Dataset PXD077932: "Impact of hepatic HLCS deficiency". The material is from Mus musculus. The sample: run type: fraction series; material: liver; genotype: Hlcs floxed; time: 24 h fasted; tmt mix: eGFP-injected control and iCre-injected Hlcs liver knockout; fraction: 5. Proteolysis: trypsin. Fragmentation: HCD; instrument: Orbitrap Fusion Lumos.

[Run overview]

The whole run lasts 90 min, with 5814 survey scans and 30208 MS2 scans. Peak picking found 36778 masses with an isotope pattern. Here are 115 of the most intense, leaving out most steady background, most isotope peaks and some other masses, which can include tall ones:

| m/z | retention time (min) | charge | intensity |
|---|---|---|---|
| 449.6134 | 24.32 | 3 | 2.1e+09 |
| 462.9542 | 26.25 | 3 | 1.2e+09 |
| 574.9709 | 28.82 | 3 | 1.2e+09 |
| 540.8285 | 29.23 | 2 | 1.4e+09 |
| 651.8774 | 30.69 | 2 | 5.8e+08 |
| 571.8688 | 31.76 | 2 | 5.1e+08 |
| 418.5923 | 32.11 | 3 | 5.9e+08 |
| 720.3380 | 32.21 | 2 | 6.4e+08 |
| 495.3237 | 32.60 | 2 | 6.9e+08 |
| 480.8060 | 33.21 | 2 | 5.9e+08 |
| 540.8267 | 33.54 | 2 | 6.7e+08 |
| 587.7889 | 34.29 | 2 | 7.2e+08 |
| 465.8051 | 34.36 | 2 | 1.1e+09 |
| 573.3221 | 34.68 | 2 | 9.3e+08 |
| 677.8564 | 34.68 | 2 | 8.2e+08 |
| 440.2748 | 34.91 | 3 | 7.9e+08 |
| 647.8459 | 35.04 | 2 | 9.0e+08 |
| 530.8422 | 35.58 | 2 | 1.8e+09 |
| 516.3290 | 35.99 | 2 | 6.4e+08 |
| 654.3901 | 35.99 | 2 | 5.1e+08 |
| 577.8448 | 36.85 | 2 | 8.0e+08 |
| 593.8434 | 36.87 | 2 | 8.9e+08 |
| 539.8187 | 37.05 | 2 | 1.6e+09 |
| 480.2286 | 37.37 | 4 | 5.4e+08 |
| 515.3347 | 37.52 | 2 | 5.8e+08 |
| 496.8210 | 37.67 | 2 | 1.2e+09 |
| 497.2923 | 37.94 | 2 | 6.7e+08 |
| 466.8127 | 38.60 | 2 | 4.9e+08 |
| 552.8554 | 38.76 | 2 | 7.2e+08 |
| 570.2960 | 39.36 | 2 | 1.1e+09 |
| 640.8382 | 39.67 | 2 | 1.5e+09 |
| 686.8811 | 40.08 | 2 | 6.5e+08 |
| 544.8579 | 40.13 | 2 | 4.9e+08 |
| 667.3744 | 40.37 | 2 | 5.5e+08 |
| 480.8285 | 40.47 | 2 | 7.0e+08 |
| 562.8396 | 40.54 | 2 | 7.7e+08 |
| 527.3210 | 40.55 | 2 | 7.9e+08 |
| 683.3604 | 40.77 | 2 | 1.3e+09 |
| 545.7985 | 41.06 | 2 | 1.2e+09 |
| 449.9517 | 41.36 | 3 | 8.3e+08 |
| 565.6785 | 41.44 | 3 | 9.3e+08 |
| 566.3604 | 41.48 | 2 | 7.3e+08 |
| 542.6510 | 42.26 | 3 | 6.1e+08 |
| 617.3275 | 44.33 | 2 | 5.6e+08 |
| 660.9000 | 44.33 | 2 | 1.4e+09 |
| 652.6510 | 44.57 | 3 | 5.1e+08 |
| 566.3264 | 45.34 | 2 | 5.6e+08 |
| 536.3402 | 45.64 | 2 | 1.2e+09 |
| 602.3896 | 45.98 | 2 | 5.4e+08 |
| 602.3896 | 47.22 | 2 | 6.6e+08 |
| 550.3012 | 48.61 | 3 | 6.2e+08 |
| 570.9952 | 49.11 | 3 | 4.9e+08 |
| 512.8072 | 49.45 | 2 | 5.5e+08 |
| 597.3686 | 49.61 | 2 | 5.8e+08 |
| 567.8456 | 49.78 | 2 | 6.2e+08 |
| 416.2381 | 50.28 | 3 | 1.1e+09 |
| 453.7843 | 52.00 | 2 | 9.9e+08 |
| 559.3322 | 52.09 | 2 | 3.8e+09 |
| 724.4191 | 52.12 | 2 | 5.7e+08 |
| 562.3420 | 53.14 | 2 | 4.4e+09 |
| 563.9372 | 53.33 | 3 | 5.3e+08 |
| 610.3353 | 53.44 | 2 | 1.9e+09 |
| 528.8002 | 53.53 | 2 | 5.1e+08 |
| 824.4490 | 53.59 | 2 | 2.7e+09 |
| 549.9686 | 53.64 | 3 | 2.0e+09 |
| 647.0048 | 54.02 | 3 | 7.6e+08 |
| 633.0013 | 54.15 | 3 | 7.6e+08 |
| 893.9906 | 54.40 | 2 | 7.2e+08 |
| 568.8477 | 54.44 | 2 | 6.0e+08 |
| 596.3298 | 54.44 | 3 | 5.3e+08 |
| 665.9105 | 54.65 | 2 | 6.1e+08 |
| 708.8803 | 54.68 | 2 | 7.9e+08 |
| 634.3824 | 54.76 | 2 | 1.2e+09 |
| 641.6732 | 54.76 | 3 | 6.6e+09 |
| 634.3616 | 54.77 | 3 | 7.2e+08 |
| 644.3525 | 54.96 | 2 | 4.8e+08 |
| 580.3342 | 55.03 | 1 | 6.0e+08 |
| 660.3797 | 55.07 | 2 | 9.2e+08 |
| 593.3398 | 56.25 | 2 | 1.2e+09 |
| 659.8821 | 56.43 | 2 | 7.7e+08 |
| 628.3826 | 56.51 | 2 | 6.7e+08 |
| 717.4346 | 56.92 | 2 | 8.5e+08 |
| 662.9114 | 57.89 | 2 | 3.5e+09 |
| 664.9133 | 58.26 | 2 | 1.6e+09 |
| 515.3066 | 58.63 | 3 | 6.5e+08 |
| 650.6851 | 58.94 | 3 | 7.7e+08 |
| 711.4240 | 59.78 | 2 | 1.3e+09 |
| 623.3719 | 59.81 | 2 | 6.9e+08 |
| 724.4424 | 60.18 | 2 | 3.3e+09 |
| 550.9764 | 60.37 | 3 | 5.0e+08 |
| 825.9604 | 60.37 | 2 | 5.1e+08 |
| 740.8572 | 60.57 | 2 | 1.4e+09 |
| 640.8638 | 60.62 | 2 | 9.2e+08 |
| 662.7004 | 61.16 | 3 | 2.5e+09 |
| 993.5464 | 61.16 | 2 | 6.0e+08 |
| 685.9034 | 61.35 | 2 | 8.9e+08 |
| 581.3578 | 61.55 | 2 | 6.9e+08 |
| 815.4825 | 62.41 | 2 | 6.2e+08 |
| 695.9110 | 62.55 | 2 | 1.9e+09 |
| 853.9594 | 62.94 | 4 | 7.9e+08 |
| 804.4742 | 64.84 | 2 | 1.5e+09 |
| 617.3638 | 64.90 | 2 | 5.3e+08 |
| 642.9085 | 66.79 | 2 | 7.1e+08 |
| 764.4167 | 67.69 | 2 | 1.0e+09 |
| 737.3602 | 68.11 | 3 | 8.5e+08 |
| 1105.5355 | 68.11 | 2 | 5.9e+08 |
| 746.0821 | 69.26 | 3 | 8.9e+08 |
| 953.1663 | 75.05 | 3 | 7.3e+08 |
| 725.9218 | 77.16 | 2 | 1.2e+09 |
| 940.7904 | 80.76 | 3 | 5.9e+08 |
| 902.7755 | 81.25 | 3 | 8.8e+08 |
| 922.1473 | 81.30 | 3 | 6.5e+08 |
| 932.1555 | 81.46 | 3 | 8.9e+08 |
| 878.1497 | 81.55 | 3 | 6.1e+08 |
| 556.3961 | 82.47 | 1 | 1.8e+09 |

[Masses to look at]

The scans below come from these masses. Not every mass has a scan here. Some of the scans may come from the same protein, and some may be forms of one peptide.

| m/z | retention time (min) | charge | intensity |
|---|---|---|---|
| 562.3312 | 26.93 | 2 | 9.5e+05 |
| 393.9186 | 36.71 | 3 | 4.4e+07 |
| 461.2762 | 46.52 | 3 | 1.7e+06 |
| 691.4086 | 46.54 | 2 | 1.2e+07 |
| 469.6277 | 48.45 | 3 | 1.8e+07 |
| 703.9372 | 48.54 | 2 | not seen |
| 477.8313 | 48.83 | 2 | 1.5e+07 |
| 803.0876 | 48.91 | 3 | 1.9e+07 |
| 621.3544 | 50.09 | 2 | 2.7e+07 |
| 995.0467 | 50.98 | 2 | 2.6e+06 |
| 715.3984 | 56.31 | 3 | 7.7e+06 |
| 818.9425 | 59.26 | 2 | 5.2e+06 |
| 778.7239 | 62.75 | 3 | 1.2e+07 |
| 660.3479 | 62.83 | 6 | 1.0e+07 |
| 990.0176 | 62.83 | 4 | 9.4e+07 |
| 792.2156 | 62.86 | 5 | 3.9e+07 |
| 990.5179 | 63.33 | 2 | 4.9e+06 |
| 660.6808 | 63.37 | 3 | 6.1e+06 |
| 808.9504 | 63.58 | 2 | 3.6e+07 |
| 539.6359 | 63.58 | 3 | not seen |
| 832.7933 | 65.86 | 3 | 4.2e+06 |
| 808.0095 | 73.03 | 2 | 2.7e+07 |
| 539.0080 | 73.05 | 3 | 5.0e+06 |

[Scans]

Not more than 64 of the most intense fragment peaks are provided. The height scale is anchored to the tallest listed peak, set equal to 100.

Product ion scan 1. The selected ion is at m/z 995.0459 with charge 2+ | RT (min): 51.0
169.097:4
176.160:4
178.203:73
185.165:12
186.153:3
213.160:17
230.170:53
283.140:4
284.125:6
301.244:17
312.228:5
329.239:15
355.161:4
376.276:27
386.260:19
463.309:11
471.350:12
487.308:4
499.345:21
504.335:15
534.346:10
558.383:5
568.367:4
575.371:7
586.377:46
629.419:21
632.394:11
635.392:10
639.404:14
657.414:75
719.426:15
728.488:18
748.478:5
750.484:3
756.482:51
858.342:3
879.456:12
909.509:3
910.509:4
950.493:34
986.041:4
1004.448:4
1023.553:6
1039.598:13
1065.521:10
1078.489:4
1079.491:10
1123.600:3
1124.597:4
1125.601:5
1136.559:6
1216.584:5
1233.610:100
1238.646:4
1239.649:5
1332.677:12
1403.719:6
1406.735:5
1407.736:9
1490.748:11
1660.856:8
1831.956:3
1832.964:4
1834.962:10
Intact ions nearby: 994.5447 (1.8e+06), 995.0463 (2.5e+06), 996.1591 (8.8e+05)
Likeliest peptide: (tmt)-VGLSAVPADAC(cam)SGAQK(tmt)
Confidence: 0.99
From: N-acylneuraminate cytidylyltransferase (Cmas, Q99KK2)
Assigned peaks:
- 169.097: internal PA
- 230.170: tag ion
- 284.125: internal PAD
- 301.244: a1
- 329.239: b1
- 355.161: internal PADA
- 376.276: y1
- 386.260: b2
- 471.350: a3
- 487.308: y2-NH3
- 499.345: b3
- 504.335: y2
- 558.383: a4
- 568.367: b4-H2O
- 575.371: y3
- 586.377: b4
- 629.419: a5
- 632.394: y4
- 639.404: b5-H2O
- 657.414: b5
- 719.426: y5
- 728.488: a6
- 756.482: b6
- 879.456: y6
- 950.493: y7
- 986.041: precursor-H2O++
- 1039.598: b9
- 1065.521: y8
- 1136.559: y9
- 1216.584: y10-NH3
- 1233.610: y10
- 1332.677: y11
- 1403.719: y12
- 1490.748: y13
- 1660.856: y15

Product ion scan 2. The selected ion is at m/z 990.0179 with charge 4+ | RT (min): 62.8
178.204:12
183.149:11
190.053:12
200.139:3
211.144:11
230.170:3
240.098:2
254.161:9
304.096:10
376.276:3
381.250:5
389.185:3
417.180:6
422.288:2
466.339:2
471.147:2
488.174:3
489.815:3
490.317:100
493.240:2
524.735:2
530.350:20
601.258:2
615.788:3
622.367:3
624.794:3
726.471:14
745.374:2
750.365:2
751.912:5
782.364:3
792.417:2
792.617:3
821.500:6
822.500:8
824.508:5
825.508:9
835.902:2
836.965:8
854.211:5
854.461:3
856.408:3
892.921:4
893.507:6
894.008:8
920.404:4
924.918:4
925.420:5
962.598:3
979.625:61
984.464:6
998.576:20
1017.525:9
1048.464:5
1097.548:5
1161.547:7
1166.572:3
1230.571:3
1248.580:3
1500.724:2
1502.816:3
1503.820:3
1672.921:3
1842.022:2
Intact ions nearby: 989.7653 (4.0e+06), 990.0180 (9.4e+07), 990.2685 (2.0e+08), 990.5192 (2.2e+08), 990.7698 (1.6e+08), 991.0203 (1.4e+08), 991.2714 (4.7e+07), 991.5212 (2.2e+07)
Likeliest peptide: (ac)-M(ox)NLSAAHHQISLSDGNNIPLIGLGTYSDPRPVPGK(tmt)
Confidence: 0.99
From: Aldo-keto reductase family 1 member D1 (Akr1d1, Q8VCX1)
Assigned peaks:
- 183.149: internal IP-CO
- 190.053: b1
- 211.144: internal IP
- 230.170: tag ion
- 240.098: b2-CH4SO
- 254.161: internal PR
- 304.096: b2
- 376.276: y1
- 381.250: internal PLIG
- 389.185: a3
- 417.180: b3
- 490.317: y7++
- 524.735: b9++
- 530.350: y3
- 615.788: b11-H2O++
- 624.794: b11++
- 726.471: y5
- 751.912: y12++
- 782.364: b14++
- 836.965: y14++
- 856.408: b8-CH4SO
- 893.507: y15++
- 894.008: y15++ isotope
- 920.404: b8
- 924.918: b17++
- 925.420: b17++ isotope
- 962.598: y7-NH3
- 979.625: y7
- 984.464: b9-CH4SO
- 998.576: y17++
- 1048.464: b9
- 1097.548: b10-CH4SO
- 1161.547: b10
- 1230.571: b11-H2O
- 1248.580: b11
- 1502.816: y12
- 1503.820: y12 isotope
- 1672.921: y14

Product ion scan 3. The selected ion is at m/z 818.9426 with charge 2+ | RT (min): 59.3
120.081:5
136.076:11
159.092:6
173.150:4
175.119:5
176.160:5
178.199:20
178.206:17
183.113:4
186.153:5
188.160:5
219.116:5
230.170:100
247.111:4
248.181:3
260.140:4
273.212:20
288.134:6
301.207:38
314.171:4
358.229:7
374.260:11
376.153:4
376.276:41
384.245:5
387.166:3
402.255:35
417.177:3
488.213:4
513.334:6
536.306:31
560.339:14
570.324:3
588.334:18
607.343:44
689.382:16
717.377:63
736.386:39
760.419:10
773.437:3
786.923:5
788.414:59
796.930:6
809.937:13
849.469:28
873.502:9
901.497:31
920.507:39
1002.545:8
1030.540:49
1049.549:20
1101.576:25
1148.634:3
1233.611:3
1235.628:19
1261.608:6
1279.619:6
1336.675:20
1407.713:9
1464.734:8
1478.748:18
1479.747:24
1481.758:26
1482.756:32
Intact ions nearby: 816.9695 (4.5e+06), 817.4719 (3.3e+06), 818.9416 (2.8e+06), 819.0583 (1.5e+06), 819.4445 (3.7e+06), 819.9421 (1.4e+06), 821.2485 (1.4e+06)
Likeliest peptide: (tmt)-ATWEALEAC(cam)K(tmt)
Confidence: 0.99
From: Aldo-keto reductase family 1 member D1 (Akr1d1, Q8VCX1)
Assigned peaks:
- 159.092: imm W
- 230.170: tag ion
- 260.140: internal TW-CO
- 273.212: a1
- 288.134: internal TW
- 301.207: b1
- 314.171: internal EAL
- 374.260: a2
- 376.276: y1
- 384.245: b2-H2O
- 387.166: internal WEA
- 402.255: b2
- 417.177: internal TWE
- 488.213: internal TWEA
- 536.306: y2
- 560.339: a3
- 570.324: b3-H2O
- 588.334: b3
- 607.343: y3
- 689.382: a4
- 717.377: b4
- 736.386: y4
- 760.419: a5
- 788.414: b5
- 809.937: precursor-H2O++
- 849.469: y5
- 873.502: a6
- 901.497: b6
- 920.507: y6
- 1002.545: a7
- 1030.540: b7
- 1049.549: y7
- 1101.576: b8
- 1233.611: a9
- 1235.628: y8
- 1261.608: b9
- 1336.675: y9

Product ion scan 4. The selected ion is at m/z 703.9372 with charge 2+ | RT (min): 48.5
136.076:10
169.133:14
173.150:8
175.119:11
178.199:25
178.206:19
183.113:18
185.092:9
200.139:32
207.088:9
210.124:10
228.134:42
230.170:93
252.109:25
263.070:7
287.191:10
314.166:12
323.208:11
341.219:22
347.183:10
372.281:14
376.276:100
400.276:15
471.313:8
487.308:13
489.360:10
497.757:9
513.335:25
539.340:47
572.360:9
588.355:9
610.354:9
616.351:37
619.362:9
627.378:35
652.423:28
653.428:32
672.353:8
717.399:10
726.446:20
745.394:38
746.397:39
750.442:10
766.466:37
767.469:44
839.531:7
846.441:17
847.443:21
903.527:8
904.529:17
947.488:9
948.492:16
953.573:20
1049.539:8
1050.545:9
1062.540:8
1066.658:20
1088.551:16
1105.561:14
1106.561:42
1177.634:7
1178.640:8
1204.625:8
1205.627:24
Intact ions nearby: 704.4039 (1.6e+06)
Likeliest peptide: QVIINLVNHK(tmt)
Confidence: 0.99
From: Phosphatidylinositol-3-phosphatase SAC1 (Sacm1l, Q9EP69)
Assigned peaks:
- 200.139: a2
- 210.124: b2-H2O
- 228.134: b2
- 230.170: tag ion
- 323.208: b3-H2O
- 341.219: b3
- 376.276: y1
- 513.335: y2
- 610.354: y3-NH3
- 627.378: y3
- 726.446: y4
- 839.531: y5
- 953.573: y6
- 1066.658: y7

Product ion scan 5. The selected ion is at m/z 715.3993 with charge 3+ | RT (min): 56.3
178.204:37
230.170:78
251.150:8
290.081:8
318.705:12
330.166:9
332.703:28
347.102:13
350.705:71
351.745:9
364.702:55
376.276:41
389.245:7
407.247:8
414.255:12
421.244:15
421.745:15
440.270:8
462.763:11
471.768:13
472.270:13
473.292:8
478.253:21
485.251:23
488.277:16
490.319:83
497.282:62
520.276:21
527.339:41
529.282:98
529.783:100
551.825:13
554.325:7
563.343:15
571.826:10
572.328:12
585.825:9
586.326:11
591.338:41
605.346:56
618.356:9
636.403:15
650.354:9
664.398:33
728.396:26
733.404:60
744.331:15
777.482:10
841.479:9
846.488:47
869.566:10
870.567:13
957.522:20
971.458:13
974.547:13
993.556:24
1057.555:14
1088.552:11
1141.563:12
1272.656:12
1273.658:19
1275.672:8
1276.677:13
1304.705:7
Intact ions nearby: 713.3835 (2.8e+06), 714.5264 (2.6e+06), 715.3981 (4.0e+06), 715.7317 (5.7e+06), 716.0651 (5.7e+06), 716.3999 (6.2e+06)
Likeliest peptide: (tmt)-TM(ox)LHLTDIQLQDNK(tmt)
Confidence: 0.99
From: Phosphatidylinositol-3-phosphatase SAC1 (Sacm1l, Q9EP69)
Assigned peaks:
- 230.170: tag ion
- 251.150: internal LH
- 330.166: internal LTD
- 364.702: b4++
- 376.276: y1
- 414.255: b2-CH4SO
- 421.244: b5++
- 421.745: b5++ isotope
- 462.763: b6-H2O++
- 471.768: b6++
- 472.270: b6++ isotope
- 473.292: y2-NH3
- 478.253: b2
- 490.319: y2
- 520.276: b7-H2O++
- 527.339: b3-CH4SO
- 529.282: b7++
- 529.783: b7++ isotope
- 563.343: a3
- 585.825: b8++
- 586.326: b8++ isotope
- 591.338: b3
- 605.346: y3
- 664.398: b4-CH4SO
- 728.396: b4
- 733.404: y4
- 777.482: b5-CH4SO
- 841.479: b5
- 846.488: y5
- 957.522: y6-NH3
- 974.547: y6
- 993.556: b7-CH4SO
- 1057.555: b7

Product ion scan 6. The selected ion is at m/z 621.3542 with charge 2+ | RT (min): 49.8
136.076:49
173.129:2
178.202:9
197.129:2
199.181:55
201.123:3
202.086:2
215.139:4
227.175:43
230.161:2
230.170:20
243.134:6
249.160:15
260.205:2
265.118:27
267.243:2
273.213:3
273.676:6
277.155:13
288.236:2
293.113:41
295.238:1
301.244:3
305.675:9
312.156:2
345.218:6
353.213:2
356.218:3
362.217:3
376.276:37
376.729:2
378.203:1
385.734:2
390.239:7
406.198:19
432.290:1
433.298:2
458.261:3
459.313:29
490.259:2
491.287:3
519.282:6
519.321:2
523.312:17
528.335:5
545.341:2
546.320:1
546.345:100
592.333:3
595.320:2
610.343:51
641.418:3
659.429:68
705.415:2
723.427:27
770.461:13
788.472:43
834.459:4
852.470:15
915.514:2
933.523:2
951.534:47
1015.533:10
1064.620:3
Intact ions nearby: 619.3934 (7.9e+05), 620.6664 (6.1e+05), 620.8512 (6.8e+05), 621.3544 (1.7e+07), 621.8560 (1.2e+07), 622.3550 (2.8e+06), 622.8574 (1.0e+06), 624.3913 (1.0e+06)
Likeliest peptide: ILYELSM(ox)K(tmt)
Confidence: 0.99
From: Peroxisomal sarcosine oxidase (Pipox, Q9D826)
Assigned peaks:
- 136.076: imm Y
- 199.181: a2
- 227.175: b2
- 230.170: tag ion
- 353.213: y4-H2O++
- 362.217: y4++
- 376.276: y1
- 390.239: b3
- 406.198: internal LYE
- 459.313: y2-CH4SO
- 491.287: a4
- 519.282: b4
- 523.312: y2
- 546.345: y3-CH4SO
- 592.333: y3-H2O
- 610.343: y3
- 659.429: y4-CH4SO
- 705.415: y4-H2O
- 723.427: y4
- 788.472: y5-CH4SO
- 834.459: y5-H2O
- 852.470: y5
- 951.534: y6-CH4SO
- 1015.533: y6
- 1064.620: y7-CH4SO

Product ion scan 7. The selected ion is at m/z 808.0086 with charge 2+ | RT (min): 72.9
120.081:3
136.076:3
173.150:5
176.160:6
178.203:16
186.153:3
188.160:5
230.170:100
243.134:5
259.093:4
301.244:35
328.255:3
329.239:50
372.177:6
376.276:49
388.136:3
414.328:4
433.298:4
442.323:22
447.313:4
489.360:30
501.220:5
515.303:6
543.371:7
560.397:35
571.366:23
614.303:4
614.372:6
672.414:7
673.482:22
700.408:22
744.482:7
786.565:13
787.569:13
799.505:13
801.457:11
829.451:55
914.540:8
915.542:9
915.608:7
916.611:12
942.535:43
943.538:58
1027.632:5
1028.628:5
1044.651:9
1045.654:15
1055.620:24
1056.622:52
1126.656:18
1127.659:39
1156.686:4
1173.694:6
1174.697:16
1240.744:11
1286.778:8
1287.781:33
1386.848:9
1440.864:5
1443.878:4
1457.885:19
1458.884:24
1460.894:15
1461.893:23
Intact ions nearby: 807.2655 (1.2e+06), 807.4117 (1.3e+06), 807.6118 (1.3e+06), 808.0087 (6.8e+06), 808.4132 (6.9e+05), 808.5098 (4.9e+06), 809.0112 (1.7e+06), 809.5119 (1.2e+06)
Likeliest peptide: (tmt)-VLEEELLALK(tmt)
Confidence: 0.99
From: 3-hydroxyisobutyryl-CoA hydrolase, mitochondrial (Hibch, Q8QZS1)
Assigned peaks:
- 230.170: tag ion
- 243.134: internal LE
- 259.093: internal EE
- 301.244: a1
- 329.239: b1
- 372.177: internal LEE
- 376.276: y1
- 388.136: internal EEE
- 414.328: a2
- 442.323: b2
- 489.360: y2
- 501.220: internal LEEE
- 543.371: a3
- 560.397: y3
- 571.366: b3
- 672.414: a4
- 673.482: y4
- 700.408: b4
- 786.565: y5
- 801.457: a5
- 829.451: b5
- 914.540: a6
- 915.608: y6
- 942.535: b6
- 1027.632: y7-NH3
- 1028.628: y7-NH3 isotope
- 1044.651: y7
- 1055.620: b7
- 1126.656: b8
- 1173.694: y8
- 1286.778: y9

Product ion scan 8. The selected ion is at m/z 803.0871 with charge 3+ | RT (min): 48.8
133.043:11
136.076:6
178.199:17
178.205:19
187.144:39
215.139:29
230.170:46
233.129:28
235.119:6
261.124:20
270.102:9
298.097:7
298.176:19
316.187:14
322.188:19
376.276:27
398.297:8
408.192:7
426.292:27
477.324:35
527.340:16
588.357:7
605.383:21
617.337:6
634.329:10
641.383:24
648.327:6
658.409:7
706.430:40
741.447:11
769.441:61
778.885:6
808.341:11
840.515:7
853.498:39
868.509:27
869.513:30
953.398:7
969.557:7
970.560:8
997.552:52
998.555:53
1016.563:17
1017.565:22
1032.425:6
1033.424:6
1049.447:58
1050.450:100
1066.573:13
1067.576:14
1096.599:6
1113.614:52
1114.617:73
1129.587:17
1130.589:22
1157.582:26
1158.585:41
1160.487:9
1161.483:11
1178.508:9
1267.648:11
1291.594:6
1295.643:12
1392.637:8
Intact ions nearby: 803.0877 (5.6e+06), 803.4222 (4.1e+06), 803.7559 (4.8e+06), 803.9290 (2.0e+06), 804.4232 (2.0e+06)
Likeliest peptide: (tmt)-PVTNQVEC(cam)HPYFTQTK(tmt)
Confidence: 0.99
From: Aldo-keto reductase family 1 member D1 (Akr1d1, Q8VCX1)
Assigned peaks:
- 133.043: imm C(cam)
- 136.076: imm Y
- 230.170: tag ion
- 376.276: y1
- 398.297: a2
- 408.192: internal PYF
- 426.292: b2
- 477.324: y2
- 527.340: b3
- 588.357: y3-NH3
- 605.383: y3
- 641.383: b4
- 706.430: y4
- 741.447: a5
- 769.441: b5
- 840.515: a6
- 853.498: y5
- 868.509: b6
- 869.513: b6 isotope
- 969.557: a7
- 997.552: b7
- 998.555: y6-H2O
- 1016.563: y6
- 1017.565: y6 isotope
- 1096.599: y7-NH3
- 1113.614: y7
- 1129.587: a8
- 1130.589: a8 isotope
- 1157.582: b8

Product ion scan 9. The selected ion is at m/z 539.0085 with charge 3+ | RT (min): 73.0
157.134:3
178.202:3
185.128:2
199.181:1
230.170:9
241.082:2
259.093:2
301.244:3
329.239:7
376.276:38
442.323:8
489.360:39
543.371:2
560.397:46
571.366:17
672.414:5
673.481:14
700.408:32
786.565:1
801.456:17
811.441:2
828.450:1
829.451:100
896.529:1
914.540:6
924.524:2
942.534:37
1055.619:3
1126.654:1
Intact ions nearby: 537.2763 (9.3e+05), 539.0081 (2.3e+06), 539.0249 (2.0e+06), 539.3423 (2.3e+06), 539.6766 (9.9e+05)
The same neutral mass as scan 7, in a different charge state and at about the same time. Recurring here: that scan's b6, b7, b8, y1, y2, y3, y4 and y5.
Likeliest peptide: (tmt)-VLEEELLALK(tmt)
Confidence: 0.99
From: 3-hydroxyisobutyryl-CoA hydrolase, mitochondrial (Hibch, Q8QZS1)
Assigned peaks:
- 157.134: internal LA-CO
- 185.128: internal LA
- 230.170: tag ion
- 241.082: internal EE-H2O
- 259.093: internal EE
- 301.244: a1
- 329.239: b1
- 376.276: y1
- 442.323: b2
- 489.360: y2
- 543.371: a3
- 560.397: y3
- 571.366: b3
- 672.414: a4
- 673.481: y4
- 700.408: b4
- 786.565: y5
- 801.456: a5
- 811.441: b5-H2O
- 829.451: b5
- 914.540: a6
- 924.524: b6-H2O
- 942.534: b6
- 1055.619: b7
- 1126.654: b8

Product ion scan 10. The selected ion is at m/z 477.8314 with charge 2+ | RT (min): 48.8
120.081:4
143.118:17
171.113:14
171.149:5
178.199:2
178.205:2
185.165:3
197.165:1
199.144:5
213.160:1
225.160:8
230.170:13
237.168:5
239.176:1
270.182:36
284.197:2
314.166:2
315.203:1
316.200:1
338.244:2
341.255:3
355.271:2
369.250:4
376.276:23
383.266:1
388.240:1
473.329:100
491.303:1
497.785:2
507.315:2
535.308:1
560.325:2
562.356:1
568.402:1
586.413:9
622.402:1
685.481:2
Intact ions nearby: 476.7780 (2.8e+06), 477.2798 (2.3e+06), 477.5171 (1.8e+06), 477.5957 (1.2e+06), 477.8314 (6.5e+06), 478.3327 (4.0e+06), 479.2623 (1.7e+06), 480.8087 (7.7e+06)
Likeliest peptide: GIVVIPK(tmt)
Confidence: 0.95
From: Aldo-keto reductase family 1 member D1 (Akr1d1, Q8VCX1)
Assigned peaks:
- 143.118: a2
- 171.113: b2
- 171.149: internal VV-CO
- 185.165: internal IV-CO
- 199.144: internal VV
- 213.160: internal IV
- 230.170: tag ion
- 270.182: b3
- 341.255: a4
- 369.250: b4
- 376.276: y1
- 473.329: y2
- 568.402: y3-H2O
- 586.413: y3
- 685.481: y4

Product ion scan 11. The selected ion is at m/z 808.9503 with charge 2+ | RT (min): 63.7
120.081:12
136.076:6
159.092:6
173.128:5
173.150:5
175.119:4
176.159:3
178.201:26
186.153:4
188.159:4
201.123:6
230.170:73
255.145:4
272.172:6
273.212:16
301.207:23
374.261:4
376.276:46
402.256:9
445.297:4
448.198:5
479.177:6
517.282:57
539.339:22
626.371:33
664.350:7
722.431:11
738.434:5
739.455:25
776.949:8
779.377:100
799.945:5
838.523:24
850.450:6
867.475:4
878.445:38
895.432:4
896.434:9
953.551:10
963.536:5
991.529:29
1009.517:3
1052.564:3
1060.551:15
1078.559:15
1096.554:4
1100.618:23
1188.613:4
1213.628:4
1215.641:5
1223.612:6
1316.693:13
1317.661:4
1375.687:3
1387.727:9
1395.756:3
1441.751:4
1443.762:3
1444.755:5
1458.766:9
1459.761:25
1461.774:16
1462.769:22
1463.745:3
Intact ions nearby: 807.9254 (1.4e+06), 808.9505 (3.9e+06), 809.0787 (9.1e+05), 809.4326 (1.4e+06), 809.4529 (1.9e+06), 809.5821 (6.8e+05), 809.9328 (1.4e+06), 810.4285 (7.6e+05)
Likeliest peptide: (tmt)-ATDFDVLSYK(tmt)
Confidence: 0.99
From: Phosphatidylinositol-3-phosphatase SAC1 (Sacm1l, Q9EP69)
Assigned peaks:
- 120.081: imm F
- 136.076: imm Y
- 173.128: internal LS-CO
- 201.123: internal LS
- 230.170: tag ion
- 273.212: a1
- 301.207: b1
- 374.261: a2
- 376.276: y1
- 402.256: b2
- 479.177: internal TDFD
- 517.282: b3
- 539.339: y2
- 626.371: y3
- 664.350: b4
- 722.431: y4-NH3
- 739.455: y4
- 779.377: b5
- 799.945: precursor-H2O++
- 838.523: y5
- 850.450: a6
- 878.445: b6
- 953.551: y6
- 963.536: a7
- 991.529: b7
- 1060.551: b8-H2O
- 1078.559: b8
- 1100.618: y7
- 1215.641: y8
- 1223.612: b9-H2O
- 1316.693: y9

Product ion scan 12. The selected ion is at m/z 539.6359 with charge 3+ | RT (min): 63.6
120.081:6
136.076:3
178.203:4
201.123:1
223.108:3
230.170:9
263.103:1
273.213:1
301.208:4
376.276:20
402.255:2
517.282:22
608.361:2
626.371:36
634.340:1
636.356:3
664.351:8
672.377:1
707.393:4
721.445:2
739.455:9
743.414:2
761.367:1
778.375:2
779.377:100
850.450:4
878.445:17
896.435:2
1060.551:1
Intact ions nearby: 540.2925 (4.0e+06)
The same neutral mass as scan 11, at another charge and at about the same time. Shared peaks include scan 11's b2, b3, b4, b5, b6, y1, y3 and y4.
Likeliest peptide: (tmt)-ATDFDVLSYK(tmt)
Confidence: 0.99
From: Phosphatidylinositol-3-phosphatase SAC1 (Sacm1l, Q9EP69)
Assigned peaks:
- 120.081: imm F
- 136.076: imm Y
- 201.123: internal LS
- 230.170: tag ion
- 263.103: internal DF
- 273.213: a1
- 301.208: b1
- 376.276: y1
- 402.255: b2
- 517.282: b3
- 608.361: y3-H2O
- 626.371: y3
- 636.356: a4
- 664.351: b4
- 721.445: y4-H2O
- 739.455: y4
- 761.367: b5-H2O
- 779.377: b5
- 850.450: a6
- 878.445: b6
- 1060.551: b8-H2O

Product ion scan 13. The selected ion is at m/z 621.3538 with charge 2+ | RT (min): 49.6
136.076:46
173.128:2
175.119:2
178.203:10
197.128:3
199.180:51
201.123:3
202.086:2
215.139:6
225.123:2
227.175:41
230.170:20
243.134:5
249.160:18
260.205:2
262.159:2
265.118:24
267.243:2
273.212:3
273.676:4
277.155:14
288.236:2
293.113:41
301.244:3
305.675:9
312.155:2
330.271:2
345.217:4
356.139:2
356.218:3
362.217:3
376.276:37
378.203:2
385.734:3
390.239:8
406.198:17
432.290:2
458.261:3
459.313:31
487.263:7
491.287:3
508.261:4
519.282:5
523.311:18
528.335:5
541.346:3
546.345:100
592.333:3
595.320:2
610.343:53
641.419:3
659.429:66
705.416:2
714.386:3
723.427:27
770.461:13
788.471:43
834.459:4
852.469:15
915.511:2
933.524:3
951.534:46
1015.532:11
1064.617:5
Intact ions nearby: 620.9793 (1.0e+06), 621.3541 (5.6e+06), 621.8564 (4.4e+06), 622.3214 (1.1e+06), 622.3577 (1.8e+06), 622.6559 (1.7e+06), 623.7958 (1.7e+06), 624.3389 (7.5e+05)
The same precursor as scan 6 and at about the same time. Shared peaks include that scan's b4, y1, y2, y3, y4, y4++, y5 and y6.
Likeliest peptide: ILYELSM(ox)K(tmt)
Confidence: 0.99
From: Peroxisomal sarcosine oxidase (Pipox, Q9D826)
Assigned peaks:
- 136.076: imm Y
- 199.180: a2
- 227.175: b2
- 230.170: tag ion
- 362.217: y4++
- 376.276: y1
- 390.239: b3
- 406.198: internal LYE
- 459.313: y2-CH4SO
- 491.287: a4
- 519.282: b4
- 523.311: y2
- 546.345: y3-CH4SO
- 592.333: y3-H2O
- 610.343: y3
- 659.429: y4-CH4SO
- 705.416: y4-H2O
- 723.427: y4
- 788.471: y5-CH4SO
- 834.459: y5-H2O
- 852.469: y5
- 951.534: y6-CH4SO
- 1015.532: y6
- 1064.617: y7-CH4SO

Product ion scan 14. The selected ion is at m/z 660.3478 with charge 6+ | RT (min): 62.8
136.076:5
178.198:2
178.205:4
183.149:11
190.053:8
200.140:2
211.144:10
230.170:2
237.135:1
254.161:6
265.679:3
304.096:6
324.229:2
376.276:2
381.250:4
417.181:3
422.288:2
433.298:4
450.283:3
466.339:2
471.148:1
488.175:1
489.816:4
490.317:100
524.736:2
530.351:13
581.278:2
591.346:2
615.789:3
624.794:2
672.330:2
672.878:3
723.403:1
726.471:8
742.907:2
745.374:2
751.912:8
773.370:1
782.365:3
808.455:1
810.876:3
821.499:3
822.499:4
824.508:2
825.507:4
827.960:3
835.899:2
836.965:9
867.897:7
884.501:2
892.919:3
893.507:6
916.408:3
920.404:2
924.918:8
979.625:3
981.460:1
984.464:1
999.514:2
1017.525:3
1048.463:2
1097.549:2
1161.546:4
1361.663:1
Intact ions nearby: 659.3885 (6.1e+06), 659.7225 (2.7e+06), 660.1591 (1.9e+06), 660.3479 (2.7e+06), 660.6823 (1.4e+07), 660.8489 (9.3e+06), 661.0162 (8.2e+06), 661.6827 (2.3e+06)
The same neutral mass as scan 2, in a different charge state and at about the same time. The peaks in common include scan 2's y1, y3, y5, y7, y7++, y12++, y14++ and y15++.
Likeliest peptide: (ac)-M(ox)NLSAAHHQISLSDGNNIPLIGLGTYSDPRPVPGK(tmt)
Confidence: 0.99
From: Aldo-keto reductase family 1 member D1 (Akr1d1, Q8VCX1)
Assigned peaks:
- 136.076: imm Y
- 183.149: internal IP-CO
- 190.053: b1
- 211.144: internal IP
- 230.170: tag ion
- 254.161: internal PR
- 265.679: y3++
- 304.096: b2
- 324.229: internal IPL
- 376.276: y1
- 381.250: internal PLIG
- 417.181: b3
- 433.298: y2
- 450.283: internal PRPV
- 490.317: y7++
- 524.736: b9++
- 530.351: y3
- 581.278: b10++
- 591.346: y9++
- 615.789: b11-H2O++
- 624.794: b11++
- 672.330: b12-H2O++
- 672.878: y10++
- 723.403: y11++
- 726.471: y5
- 742.907: y12-H2O++
- 751.912: y12++
- 782.365: b14++
- 808.455: y13++
- 810.876: b15++
- 827.960: y14-H2O++
- 836.965: y14++
- 867.897: b16++
- 884.501: y15-H2O++
- 893.507: y15++
- 916.408: b17-NH3++
- 920.404: b8
- 924.918: b17++
- 979.625: y7
- 981.460: b18++
- 984.464: b9-CH4SO
- 1048.463: b9
- 1097.549: b10-CH4SO
- 1161.546: b10
- 1361.663: b12

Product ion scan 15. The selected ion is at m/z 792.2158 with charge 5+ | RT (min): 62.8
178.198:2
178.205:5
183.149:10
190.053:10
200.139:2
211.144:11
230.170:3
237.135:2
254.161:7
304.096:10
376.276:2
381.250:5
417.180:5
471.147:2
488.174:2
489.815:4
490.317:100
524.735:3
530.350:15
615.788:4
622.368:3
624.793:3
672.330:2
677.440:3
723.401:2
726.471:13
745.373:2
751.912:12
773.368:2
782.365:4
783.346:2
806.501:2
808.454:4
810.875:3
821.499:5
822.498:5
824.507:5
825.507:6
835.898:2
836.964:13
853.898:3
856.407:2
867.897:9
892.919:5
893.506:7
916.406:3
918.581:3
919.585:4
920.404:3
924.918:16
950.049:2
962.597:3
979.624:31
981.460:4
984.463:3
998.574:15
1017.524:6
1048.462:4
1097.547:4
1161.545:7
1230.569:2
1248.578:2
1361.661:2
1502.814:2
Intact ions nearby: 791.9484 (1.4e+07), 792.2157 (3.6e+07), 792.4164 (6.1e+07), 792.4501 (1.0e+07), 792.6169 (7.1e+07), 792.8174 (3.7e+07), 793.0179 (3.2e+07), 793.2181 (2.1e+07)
Same neutral mass as scan 2, in a different charge state and at about the same time. Shared peaks include scan 2's y5, y7, y7++, y12, y12++, y14++, y15++ and y17++.
Likeliest peptide: (ac)-M(ox)NLSAAHHQISLSDGNNIPLIGLGTYSDPRPVPGK(tmt)
Confidence: 0.99
From: Aldo-keto reductase family 1 member D1 (Akr1d1, Q8VCX1)
Assigned peaks:
- 183.149: internal IP-CO
- 190.053: b1
- 211.144: internal IP
- 230.170: tag ion
- 254.161: internal PR
- 304.096: b2
- 376.276: y1
- 381.250: internal PLIG
- 417.180: b3
- 490.317: y7++
- 524.735: b9++
- 530.350: y3
- 615.788: b11-H2O++
- 624.793: b11++
- 672.330: b12-H2O++
- 723.401: y11++
- 726.471: y5
- 751.912: y12++
- 782.365: b14++
- 783.346: b7
- 808.454: y13++
- 810.875: b15++
- 836.964: y14++
- 856.407: b8-CH4SO
- 867.897: b16++
- 893.506: y15++
- 916.406: b17-NH3++
- 920.404: b8
- 924.918: b17++
- 950.049: y16++
- 962.597: y7-NH3
- 979.624: y7
- 981.460: b18++
- 984.463: b9-CH4SO
- 998.574: y17++
- 1048.462: b9
- 1097.547: b10-CH4SO
- 1161.545: b10
- 1230.569: b11-H2O
- 1248.578: b11
- 1361.661: b12
- 1502.814: y12

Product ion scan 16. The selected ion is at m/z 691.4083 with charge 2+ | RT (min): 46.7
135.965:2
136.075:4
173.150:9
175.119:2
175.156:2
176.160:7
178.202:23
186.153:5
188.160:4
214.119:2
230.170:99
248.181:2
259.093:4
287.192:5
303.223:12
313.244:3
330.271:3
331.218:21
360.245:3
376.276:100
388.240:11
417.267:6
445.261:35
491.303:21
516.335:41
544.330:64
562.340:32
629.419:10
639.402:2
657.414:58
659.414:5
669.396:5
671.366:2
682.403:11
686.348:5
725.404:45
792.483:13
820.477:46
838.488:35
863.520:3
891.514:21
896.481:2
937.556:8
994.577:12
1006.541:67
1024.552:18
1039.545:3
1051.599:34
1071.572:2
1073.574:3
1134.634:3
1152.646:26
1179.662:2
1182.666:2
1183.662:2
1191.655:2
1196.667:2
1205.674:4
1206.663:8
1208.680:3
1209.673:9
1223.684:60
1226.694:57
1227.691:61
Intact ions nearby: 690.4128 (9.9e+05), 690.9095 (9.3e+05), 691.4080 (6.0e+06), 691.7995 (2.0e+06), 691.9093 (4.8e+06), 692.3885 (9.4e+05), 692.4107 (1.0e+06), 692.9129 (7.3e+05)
Likeliest peptide: (tmt)-TGGVLYADK(tmt)
Confidence: 0.99
From: Peroxisomal sarcosine oxidase (Pipox, Q9D826)
Assigned peaks:
- 136.075: imm Y
- 214.119: internal GGV
- 230.170: tag ion
- 303.223: a1
- 331.218: b1
- 360.245: a2
- 376.276: y1
- 388.240: b2
- 417.267: a3
- 445.261: b3
- 491.303: y2
- 516.335: a4
- 544.330: b4
- 562.340: y3
- 629.419: a5
- 639.402: b5-H2O
- 657.414: b5
- 682.403: precursor-H2O++
- 725.404: y4
- 792.483: a6
- 820.477: b6
- 838.488: y5
- 863.520: a7
- 891.514: b7
- 937.556: y6
- 994.577: y7
- 1006.541: b8
- 1051.599: y8

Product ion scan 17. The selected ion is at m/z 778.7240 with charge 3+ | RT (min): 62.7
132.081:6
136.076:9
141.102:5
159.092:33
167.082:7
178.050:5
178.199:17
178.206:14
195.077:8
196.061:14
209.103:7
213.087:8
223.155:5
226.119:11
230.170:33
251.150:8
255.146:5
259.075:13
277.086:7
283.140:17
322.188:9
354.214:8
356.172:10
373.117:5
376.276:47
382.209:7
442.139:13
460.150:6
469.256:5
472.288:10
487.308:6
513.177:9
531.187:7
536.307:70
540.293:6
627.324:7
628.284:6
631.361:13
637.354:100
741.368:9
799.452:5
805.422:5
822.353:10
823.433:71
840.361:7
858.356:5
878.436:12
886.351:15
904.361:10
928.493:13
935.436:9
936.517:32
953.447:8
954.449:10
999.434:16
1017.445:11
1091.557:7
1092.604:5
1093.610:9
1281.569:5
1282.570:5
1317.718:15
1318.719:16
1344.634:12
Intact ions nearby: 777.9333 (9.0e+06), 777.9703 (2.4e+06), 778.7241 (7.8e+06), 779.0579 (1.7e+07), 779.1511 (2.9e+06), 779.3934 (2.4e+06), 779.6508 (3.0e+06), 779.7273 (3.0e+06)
Likeliest peptide: EM(ox)NSAFAHLPQGVLWTC(cam)K(tmt)
Confidence: 0.99
From: UDP-glucuronosyltransferase 3A2 (Ugt3a2, Q8JZZ0) (or a close relative)
Assigned peaks:
- 159.092: imm W
- 209.103: internal AH
- 213.087: b2-CH4SO
- 223.155: internal HL-CO
- 226.119: internal PQ
- 230.170: tag ion
- 251.150: internal HL
- 259.075: b2-H2O
- 277.086: b2
- 283.140: internal PQG
- 322.188: internal AHL
- 356.172: internal FAH
- 373.117: b3-H2O
- 376.276: y1
- 382.209: internal PQGV
- 460.150: b4-H2O
- 469.256: internal FAHL
- 531.187: b5-H2O
- 536.307: y2
- 637.354: y3
- 805.422: y4-H2O
- 823.433: y4
- 840.361: b8-CH4SO
- 886.351: b8-H2O
- 904.361: b8
- 936.517: y5
- 953.447: b9-CH4SO
- 954.449: b9-CH4SO isotope
- 999.434: b9-H2O
- 1017.445: b9
- 1092.604: y7
- 1281.569: b12-H2O
- 1282.570: b12-H2O isotope
- 1317.718: y9
- 1318.719: y9 isotope

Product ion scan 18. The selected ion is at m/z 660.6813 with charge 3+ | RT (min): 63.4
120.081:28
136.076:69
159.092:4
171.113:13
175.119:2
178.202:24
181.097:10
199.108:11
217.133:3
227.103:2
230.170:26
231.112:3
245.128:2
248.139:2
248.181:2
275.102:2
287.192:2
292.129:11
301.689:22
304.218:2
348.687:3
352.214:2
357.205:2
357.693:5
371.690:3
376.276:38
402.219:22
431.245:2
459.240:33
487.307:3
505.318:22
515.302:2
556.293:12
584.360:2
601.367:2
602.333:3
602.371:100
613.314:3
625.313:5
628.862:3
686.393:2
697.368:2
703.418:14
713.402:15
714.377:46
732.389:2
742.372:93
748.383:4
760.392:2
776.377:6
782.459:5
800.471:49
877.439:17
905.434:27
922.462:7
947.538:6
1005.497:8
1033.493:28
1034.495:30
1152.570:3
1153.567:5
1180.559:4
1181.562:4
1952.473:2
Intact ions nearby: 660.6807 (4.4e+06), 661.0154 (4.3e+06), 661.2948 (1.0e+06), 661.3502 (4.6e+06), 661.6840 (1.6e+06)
Likeliest peptide: (tmt)-GDGPWYQFPTPEK(tmt)
Confidence: 0.99
From: NADH dehydrogenase [ubiquinone] 1 beta subcomplex subunit 5, mitochondrial (Ndufb5, Q9CQH3)
Assigned peaks:
- 120.081: imm F
- 136.076: imm Y
- 159.092: imm W
- 171.113: internal PT-CO
- 181.097: internal PT-H2O
- 199.108: internal PT
- 217.133: internal FP-CO
- 227.103: internal PE
- 230.170: tag ion
- 245.128: internal FP
- 287.192: b1
- 292.129: internal YQ
- 301.689: y3++
- 352.214: y4++
- 376.276: y1
- 402.219: b2
- 431.245: a3
- 459.240: b3
- 487.307: y2-H2O
- 505.318: y2
- 556.293: b4
- 584.360: y3-H2O
- 602.371: y3
- 686.393: y4-NH3
- 703.418: y4
- 714.377: a5
- 742.372: b5
- 782.459: y5-H2O
- 800.471: y5
- 877.439: a6
- 905.434: b6
- 947.538: y6
- 1005.497: a7
- 1033.493: b7
- 1034.495: b7 isotope
- 1152.570: a8
- 1180.559: b8
- 1181.562: b8 isotope

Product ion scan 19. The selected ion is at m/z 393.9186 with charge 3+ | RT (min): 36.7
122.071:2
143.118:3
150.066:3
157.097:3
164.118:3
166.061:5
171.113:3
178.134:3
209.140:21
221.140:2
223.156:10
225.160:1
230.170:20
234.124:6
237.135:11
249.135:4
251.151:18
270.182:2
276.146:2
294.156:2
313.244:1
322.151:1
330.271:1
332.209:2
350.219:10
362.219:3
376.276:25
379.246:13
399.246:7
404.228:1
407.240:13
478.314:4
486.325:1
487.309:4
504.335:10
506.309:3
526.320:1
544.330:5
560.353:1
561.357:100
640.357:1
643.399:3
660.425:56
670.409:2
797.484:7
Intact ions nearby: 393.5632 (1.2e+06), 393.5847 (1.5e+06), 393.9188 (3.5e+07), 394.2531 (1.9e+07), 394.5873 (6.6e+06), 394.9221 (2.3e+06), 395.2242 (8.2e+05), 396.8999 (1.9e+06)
Likeliest peptide: LGVLHVGQK(tmt)
Confidence: 0.99
From: Phosphatidylinositol-3-phosphatase SAC1 (Sacm1l, Q9EP69)
Assigned peaks:
- 143.118: a2
- 157.097: internal GV
- 171.113: b2
- 209.140: internal HV-CO
- 223.156: internal LH-CO
- 230.170: tag ion
- 237.135: internal HV
- 251.151: internal LH
- 270.182: b3
- 294.156: internal HVG
- 350.219: internal VLH
- 376.276: y1
- 399.246: y5++
- 407.240: internal GVLH
- 486.325: y2-H2O
- 487.309: y2-NH3
- 504.335: y2
- 544.330: y3-NH3
- 561.357: y3
- 643.399: y4-NH3
- 660.425: y4
- 797.484: y5

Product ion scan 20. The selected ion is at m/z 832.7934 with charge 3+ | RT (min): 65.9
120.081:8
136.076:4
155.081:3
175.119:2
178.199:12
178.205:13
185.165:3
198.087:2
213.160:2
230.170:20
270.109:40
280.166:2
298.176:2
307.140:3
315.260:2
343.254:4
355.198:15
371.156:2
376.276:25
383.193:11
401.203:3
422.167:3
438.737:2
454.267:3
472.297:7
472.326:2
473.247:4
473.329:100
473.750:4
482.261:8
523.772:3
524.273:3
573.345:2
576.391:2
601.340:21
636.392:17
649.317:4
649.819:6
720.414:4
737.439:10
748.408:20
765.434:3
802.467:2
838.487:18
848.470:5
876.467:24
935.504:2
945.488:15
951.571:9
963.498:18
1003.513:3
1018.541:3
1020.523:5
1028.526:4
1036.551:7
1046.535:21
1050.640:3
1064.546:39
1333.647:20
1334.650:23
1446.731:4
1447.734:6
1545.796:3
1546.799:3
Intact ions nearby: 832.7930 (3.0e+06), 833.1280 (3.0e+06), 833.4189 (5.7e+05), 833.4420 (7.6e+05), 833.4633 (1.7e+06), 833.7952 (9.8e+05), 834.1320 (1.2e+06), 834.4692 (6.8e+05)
Likeliest peptide: (tmt)-IEEFQSTPGDIVITTYPK(tmt)
Confidence: 0.99
From: Sulfotransferase 1B1 (Sult1b1, Q9QWG7)
Assigned peaks:
- 120.081: imm F
- 136.076: imm Y
- 155.081: internal PG
- 185.165: internal IV-CO
- 213.160: internal IV
- 230.170: tag ion
- 270.109: internal PGD
- 315.260: a1
- 343.254: b1
- 371.156: internal TPGD
- 376.276: y1
- 383.193: internal PGDI
- 472.297: b2
- 473.329: y2
- 482.261: internal PGDIV
- 573.345: a3
- 601.340: b3
- 636.392: y3
- 720.414: y4-NH3
- 737.439: y4
- 748.408: b4
- 838.487: y5
- 848.470: a5
- 876.467: b5
- 935.504: a6
- 945.488: b6-H2O
- 951.571: y6
- 963.498: b6
- 1036.551: a7
- 1046.535: b7-H2O
- 1050.640: y7
- 1064.546: b7
- 1333.647: b10
- 1334.650: b10 isotope
- 1446.731: b11
- 1447.734: b11 isotope
- 1545.796: b12
- 1546.799: b12 isotope

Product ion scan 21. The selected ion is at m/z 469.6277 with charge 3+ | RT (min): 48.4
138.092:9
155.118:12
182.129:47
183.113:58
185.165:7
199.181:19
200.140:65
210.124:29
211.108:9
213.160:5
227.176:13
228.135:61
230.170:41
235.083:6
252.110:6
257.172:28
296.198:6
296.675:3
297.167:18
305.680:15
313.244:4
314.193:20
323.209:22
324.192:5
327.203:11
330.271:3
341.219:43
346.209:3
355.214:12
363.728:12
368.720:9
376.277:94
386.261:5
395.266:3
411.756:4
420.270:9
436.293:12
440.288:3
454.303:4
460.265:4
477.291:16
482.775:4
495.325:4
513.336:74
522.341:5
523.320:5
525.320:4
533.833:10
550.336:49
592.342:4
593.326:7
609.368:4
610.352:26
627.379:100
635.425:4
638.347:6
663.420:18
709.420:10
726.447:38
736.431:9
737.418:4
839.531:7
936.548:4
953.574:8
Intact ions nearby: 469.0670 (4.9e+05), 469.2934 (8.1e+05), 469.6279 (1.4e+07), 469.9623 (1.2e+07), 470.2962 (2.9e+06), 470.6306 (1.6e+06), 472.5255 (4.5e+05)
Same neutral mass as scan 4, at another charge and at about the same time. Shared peaks include scan 4's b2, b3, y1, y2, y3, y4, y5 and y6.
Likeliest peptide: QVIINLVNHK(tmt)
Confidence: 0.99
From: Phosphatidylinositol-3-phosphatase SAC1 (Sacm1l, Q9EP69)
Assigned peaks:
- 185.165: internal VI-CO
- 199.181: internal II-CO
- 200.140: a2
- 210.124: b2-H2O
- 211.108: b2-NH3
- 213.160: internal VI
- 227.176: internal II
- 228.135: b2
- 230.170: tag ion
- 252.110: internal NH
- 257.172: y2++
- 305.680: y3-NH3++
- 314.193: y3++
- 323.209: b3-H2O
- 324.192: b3-NH3
- 327.203: internal NLV
- 341.219: b3
- 355.214: y4-NH3++
- 363.728: y4++
- 376.277: y1
- 411.756: y5-NH3++
- 420.270: y5++
- 436.293: b4-H2O
- 440.288: internal VIIN
- 454.303: b4
- 477.291: y6++
- 495.325: y2-H2O
- 513.336: y2
- 525.320: y7-NH3++
- 533.833: y7++
- 550.336: b5-H2O
- 609.368: y3-H2O
- 610.352: y3-NH3
- 627.379: y3
- 663.420: b6-H2O
- 709.420: y4-NH3
- 726.447: y4
- 839.531: y5
- 936.548: y6-NH3
- 953.574: y6

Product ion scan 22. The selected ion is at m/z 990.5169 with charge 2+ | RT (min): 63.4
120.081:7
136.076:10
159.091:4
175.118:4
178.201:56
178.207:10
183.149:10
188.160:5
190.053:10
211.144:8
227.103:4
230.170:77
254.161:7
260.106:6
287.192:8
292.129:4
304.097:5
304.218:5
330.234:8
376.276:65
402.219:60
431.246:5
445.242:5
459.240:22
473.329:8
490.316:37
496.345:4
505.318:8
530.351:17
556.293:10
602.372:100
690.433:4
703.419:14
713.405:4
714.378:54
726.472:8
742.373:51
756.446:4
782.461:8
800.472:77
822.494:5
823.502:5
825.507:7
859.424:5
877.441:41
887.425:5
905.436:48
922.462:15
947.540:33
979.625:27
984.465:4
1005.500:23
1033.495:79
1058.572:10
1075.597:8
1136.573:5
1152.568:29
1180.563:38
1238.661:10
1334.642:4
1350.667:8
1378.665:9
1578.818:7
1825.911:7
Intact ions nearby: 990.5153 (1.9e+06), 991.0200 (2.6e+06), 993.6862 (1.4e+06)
The same neutral mass as scan 18, at another charge and at about the same time. Shared peaks include that scan's b7, b8, y1, y2, y3, y4, y5 and y6.
Likeliest peptide: (tmt)-GDGPWYQFPTPEK(tmt)
Confidence: 0.99
From: NADH dehydrogenase [ubiquinone] 1 beta subcomplex subunit 5, mitochondrial (Ndufb5, Q9CQH3)
Assigned peaks:
- 120.081: imm F
- 136.076: imm Y
- 159.091: imm W
- 227.103: internal PE
- 230.170: tag ion
- 287.192: b1
- 292.129: internal YQ
- 376.276: y1
- 402.219: b2
- 431.246: a3
- 459.240: b3
- 505.318: y2
- 556.293: b4
- 602.372: y3
- 703.419: y4
- 714.378: a5
- 742.373: b5
- 782.461: y5-H2O
- 800.472: y5
- 877.441: a6
- 887.425: b6-H2O
- 905.436: b6
- 947.540: y6
- 1005.500: a7
- 1033.495: b7
- 1058.572: y7-NH3
- 1075.597: y7
- 1152.568: a8
- 1180.563: b8
- 1238.661: y8
- 1350.667: a10
- 1378.665: b10
- 1578.818: y11

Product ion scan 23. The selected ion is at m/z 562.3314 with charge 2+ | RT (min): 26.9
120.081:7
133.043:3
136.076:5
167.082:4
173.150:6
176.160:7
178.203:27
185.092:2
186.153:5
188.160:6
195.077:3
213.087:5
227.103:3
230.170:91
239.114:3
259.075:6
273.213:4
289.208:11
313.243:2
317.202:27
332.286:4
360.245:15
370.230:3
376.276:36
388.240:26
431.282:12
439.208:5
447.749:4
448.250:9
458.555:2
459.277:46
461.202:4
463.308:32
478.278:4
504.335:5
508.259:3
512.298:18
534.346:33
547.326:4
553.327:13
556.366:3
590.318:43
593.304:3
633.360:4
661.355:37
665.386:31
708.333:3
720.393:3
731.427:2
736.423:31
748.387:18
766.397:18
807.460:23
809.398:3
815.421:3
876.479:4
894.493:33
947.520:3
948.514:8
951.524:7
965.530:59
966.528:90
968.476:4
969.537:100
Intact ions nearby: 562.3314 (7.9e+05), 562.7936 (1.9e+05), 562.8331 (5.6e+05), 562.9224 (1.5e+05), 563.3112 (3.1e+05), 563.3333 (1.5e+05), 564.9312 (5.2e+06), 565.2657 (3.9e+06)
Likeliest peptide: (tmt)-SAAMASK(tmt)
Confidence: 0.99
From: UDP-glucuronosyltransferase 3A2 (Ugt3a2, Q8JZZ0)
Assigned peaks:
- 230.170: tag ion
- 289.208: a1
- 317.202: b1
- 360.245: a2
- 370.230: b2-H2O
- 376.276: y1
- 388.240: b2
- 431.282: a3
- 459.277: b3
- 463.308: y2
- 534.346: y3
- 553.327: precursor-H2O++
- 590.318: b4
- 633.360: a5
- 661.355: b5
- 665.386: y4
- 720.393: a6
- 736.423: y5
- 748.387: b6
- 807.460: y6

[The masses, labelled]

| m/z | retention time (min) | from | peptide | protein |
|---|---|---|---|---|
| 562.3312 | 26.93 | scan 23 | (tmt)-SAAMASK(tmt) | Ugt3a2 |
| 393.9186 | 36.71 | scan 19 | LGVLHVGQK(tmt) | Sacm1l |
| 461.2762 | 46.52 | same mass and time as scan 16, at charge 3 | (tmt)-TGGVLYADK(tmt) | Pipox |
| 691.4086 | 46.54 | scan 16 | (tmt)-TGGVLYADK(tmt) | Pipox |
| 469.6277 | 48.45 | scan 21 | QVIINLVNHK(tmt) | Sacm1l |
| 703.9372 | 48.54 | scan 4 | QVIINLVNHK(tmt) | Sacm1l |
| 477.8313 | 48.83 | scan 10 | GIVVIPK(tmt) | Akr1d1 |
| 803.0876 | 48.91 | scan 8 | (tmt)-PVTNQVEC(cam)HPYFTQTK(tmt) | Akr1d1 |
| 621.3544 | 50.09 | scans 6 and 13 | ILYELSM(ox)K(tmt) | Pipox |
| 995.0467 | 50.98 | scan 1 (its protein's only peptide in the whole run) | (tmt)-VGLSAVPADAC(cam)SGAQK(tmt) | Cmas (rests on one peptide) |
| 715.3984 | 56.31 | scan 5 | (tmt)-TM(ox)LHLTDIQLQDNK(tmt) | Sacm1l |
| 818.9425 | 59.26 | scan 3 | (tmt)-ATWEALEAC(cam)K(tmt) | Akr1d1 |
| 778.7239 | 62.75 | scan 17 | EM(ox)NSAFAHLPQGVLWTC(cam)K(tmt) | Ugt3a2 (or a close relative) |
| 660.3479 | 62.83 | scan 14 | (ac)-M(ox)NLSAAHHQISLSDGNNIPLIGLGTYSDPRPVPGK(tmt) | Akr1d1 |
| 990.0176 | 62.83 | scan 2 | (ac)-M(ox)NLSAAHHQISLSDGNNIPLIGLGTYSDPRPVPGK(tmt) | Akr1d1 |
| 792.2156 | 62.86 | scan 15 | (ac)-M(ox)NLSAAHHQISLSDGNNIPLIGLGTYSDPRPVPGK(tmt) | Akr1d1 |
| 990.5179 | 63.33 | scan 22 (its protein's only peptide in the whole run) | (tmt)-GDGPWYQFPTPEK(tmt) | Ndufb5 (rests on one peptide) |
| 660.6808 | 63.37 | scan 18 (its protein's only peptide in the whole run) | (tmt)-GDGPWYQFPTPEK(tmt) | Ndufb5 (rests on one peptide) |
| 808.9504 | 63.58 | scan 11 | (tmt)-ATDFDVLSYK(tmt) | Sacm1l |
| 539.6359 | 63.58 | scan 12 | (tmt)-ATDFDVLSYK(tmt) | Sacm1l |
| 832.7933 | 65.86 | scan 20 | (tmt)-IEEFQSTPGDIVITTYPK(tmt) | Sult1b1 |
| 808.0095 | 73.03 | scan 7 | (tmt)-VLEEELLALK(tmt) | Hibch |
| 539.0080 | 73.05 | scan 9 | (tmt)-VLEEELLALK(tmt) | Hibch |

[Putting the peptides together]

- Scans 2, 3, 8, 10, 14 and 15: 4 peptides of Aldo-keto reductase family 1 member D1 (Akr1d1, Q8VCX1). These scans cover residues 1-35, 148-157, 188-203 and 266-272 of its 325 residues.
- Scans 4, 5, 11, 12, 19 and 21: 4 peptides of Phosphatidylinositol-3-phosphatase SAC1 (Sacm1l, Q9EP69). These scans cover residues 92-101, 103-116, 302-311 and 415-423 of its 587 residues.
- Scans 6, 13 and 16: 2 peptides of Peroxisomal sarcosine oxidase (Pipox, Q9D826). These scans cover residues 145-153 and 360-367 of its 390 residues.
- Scans 17 and 23: 2 peptides of UDP-glucuronosyltransferase 3A2 (Ugt3a2, Q8JZZ0). These scans cover residues 315-332 and 435-441 of its 523 residues. 1 of the peptides could also come from a close relative.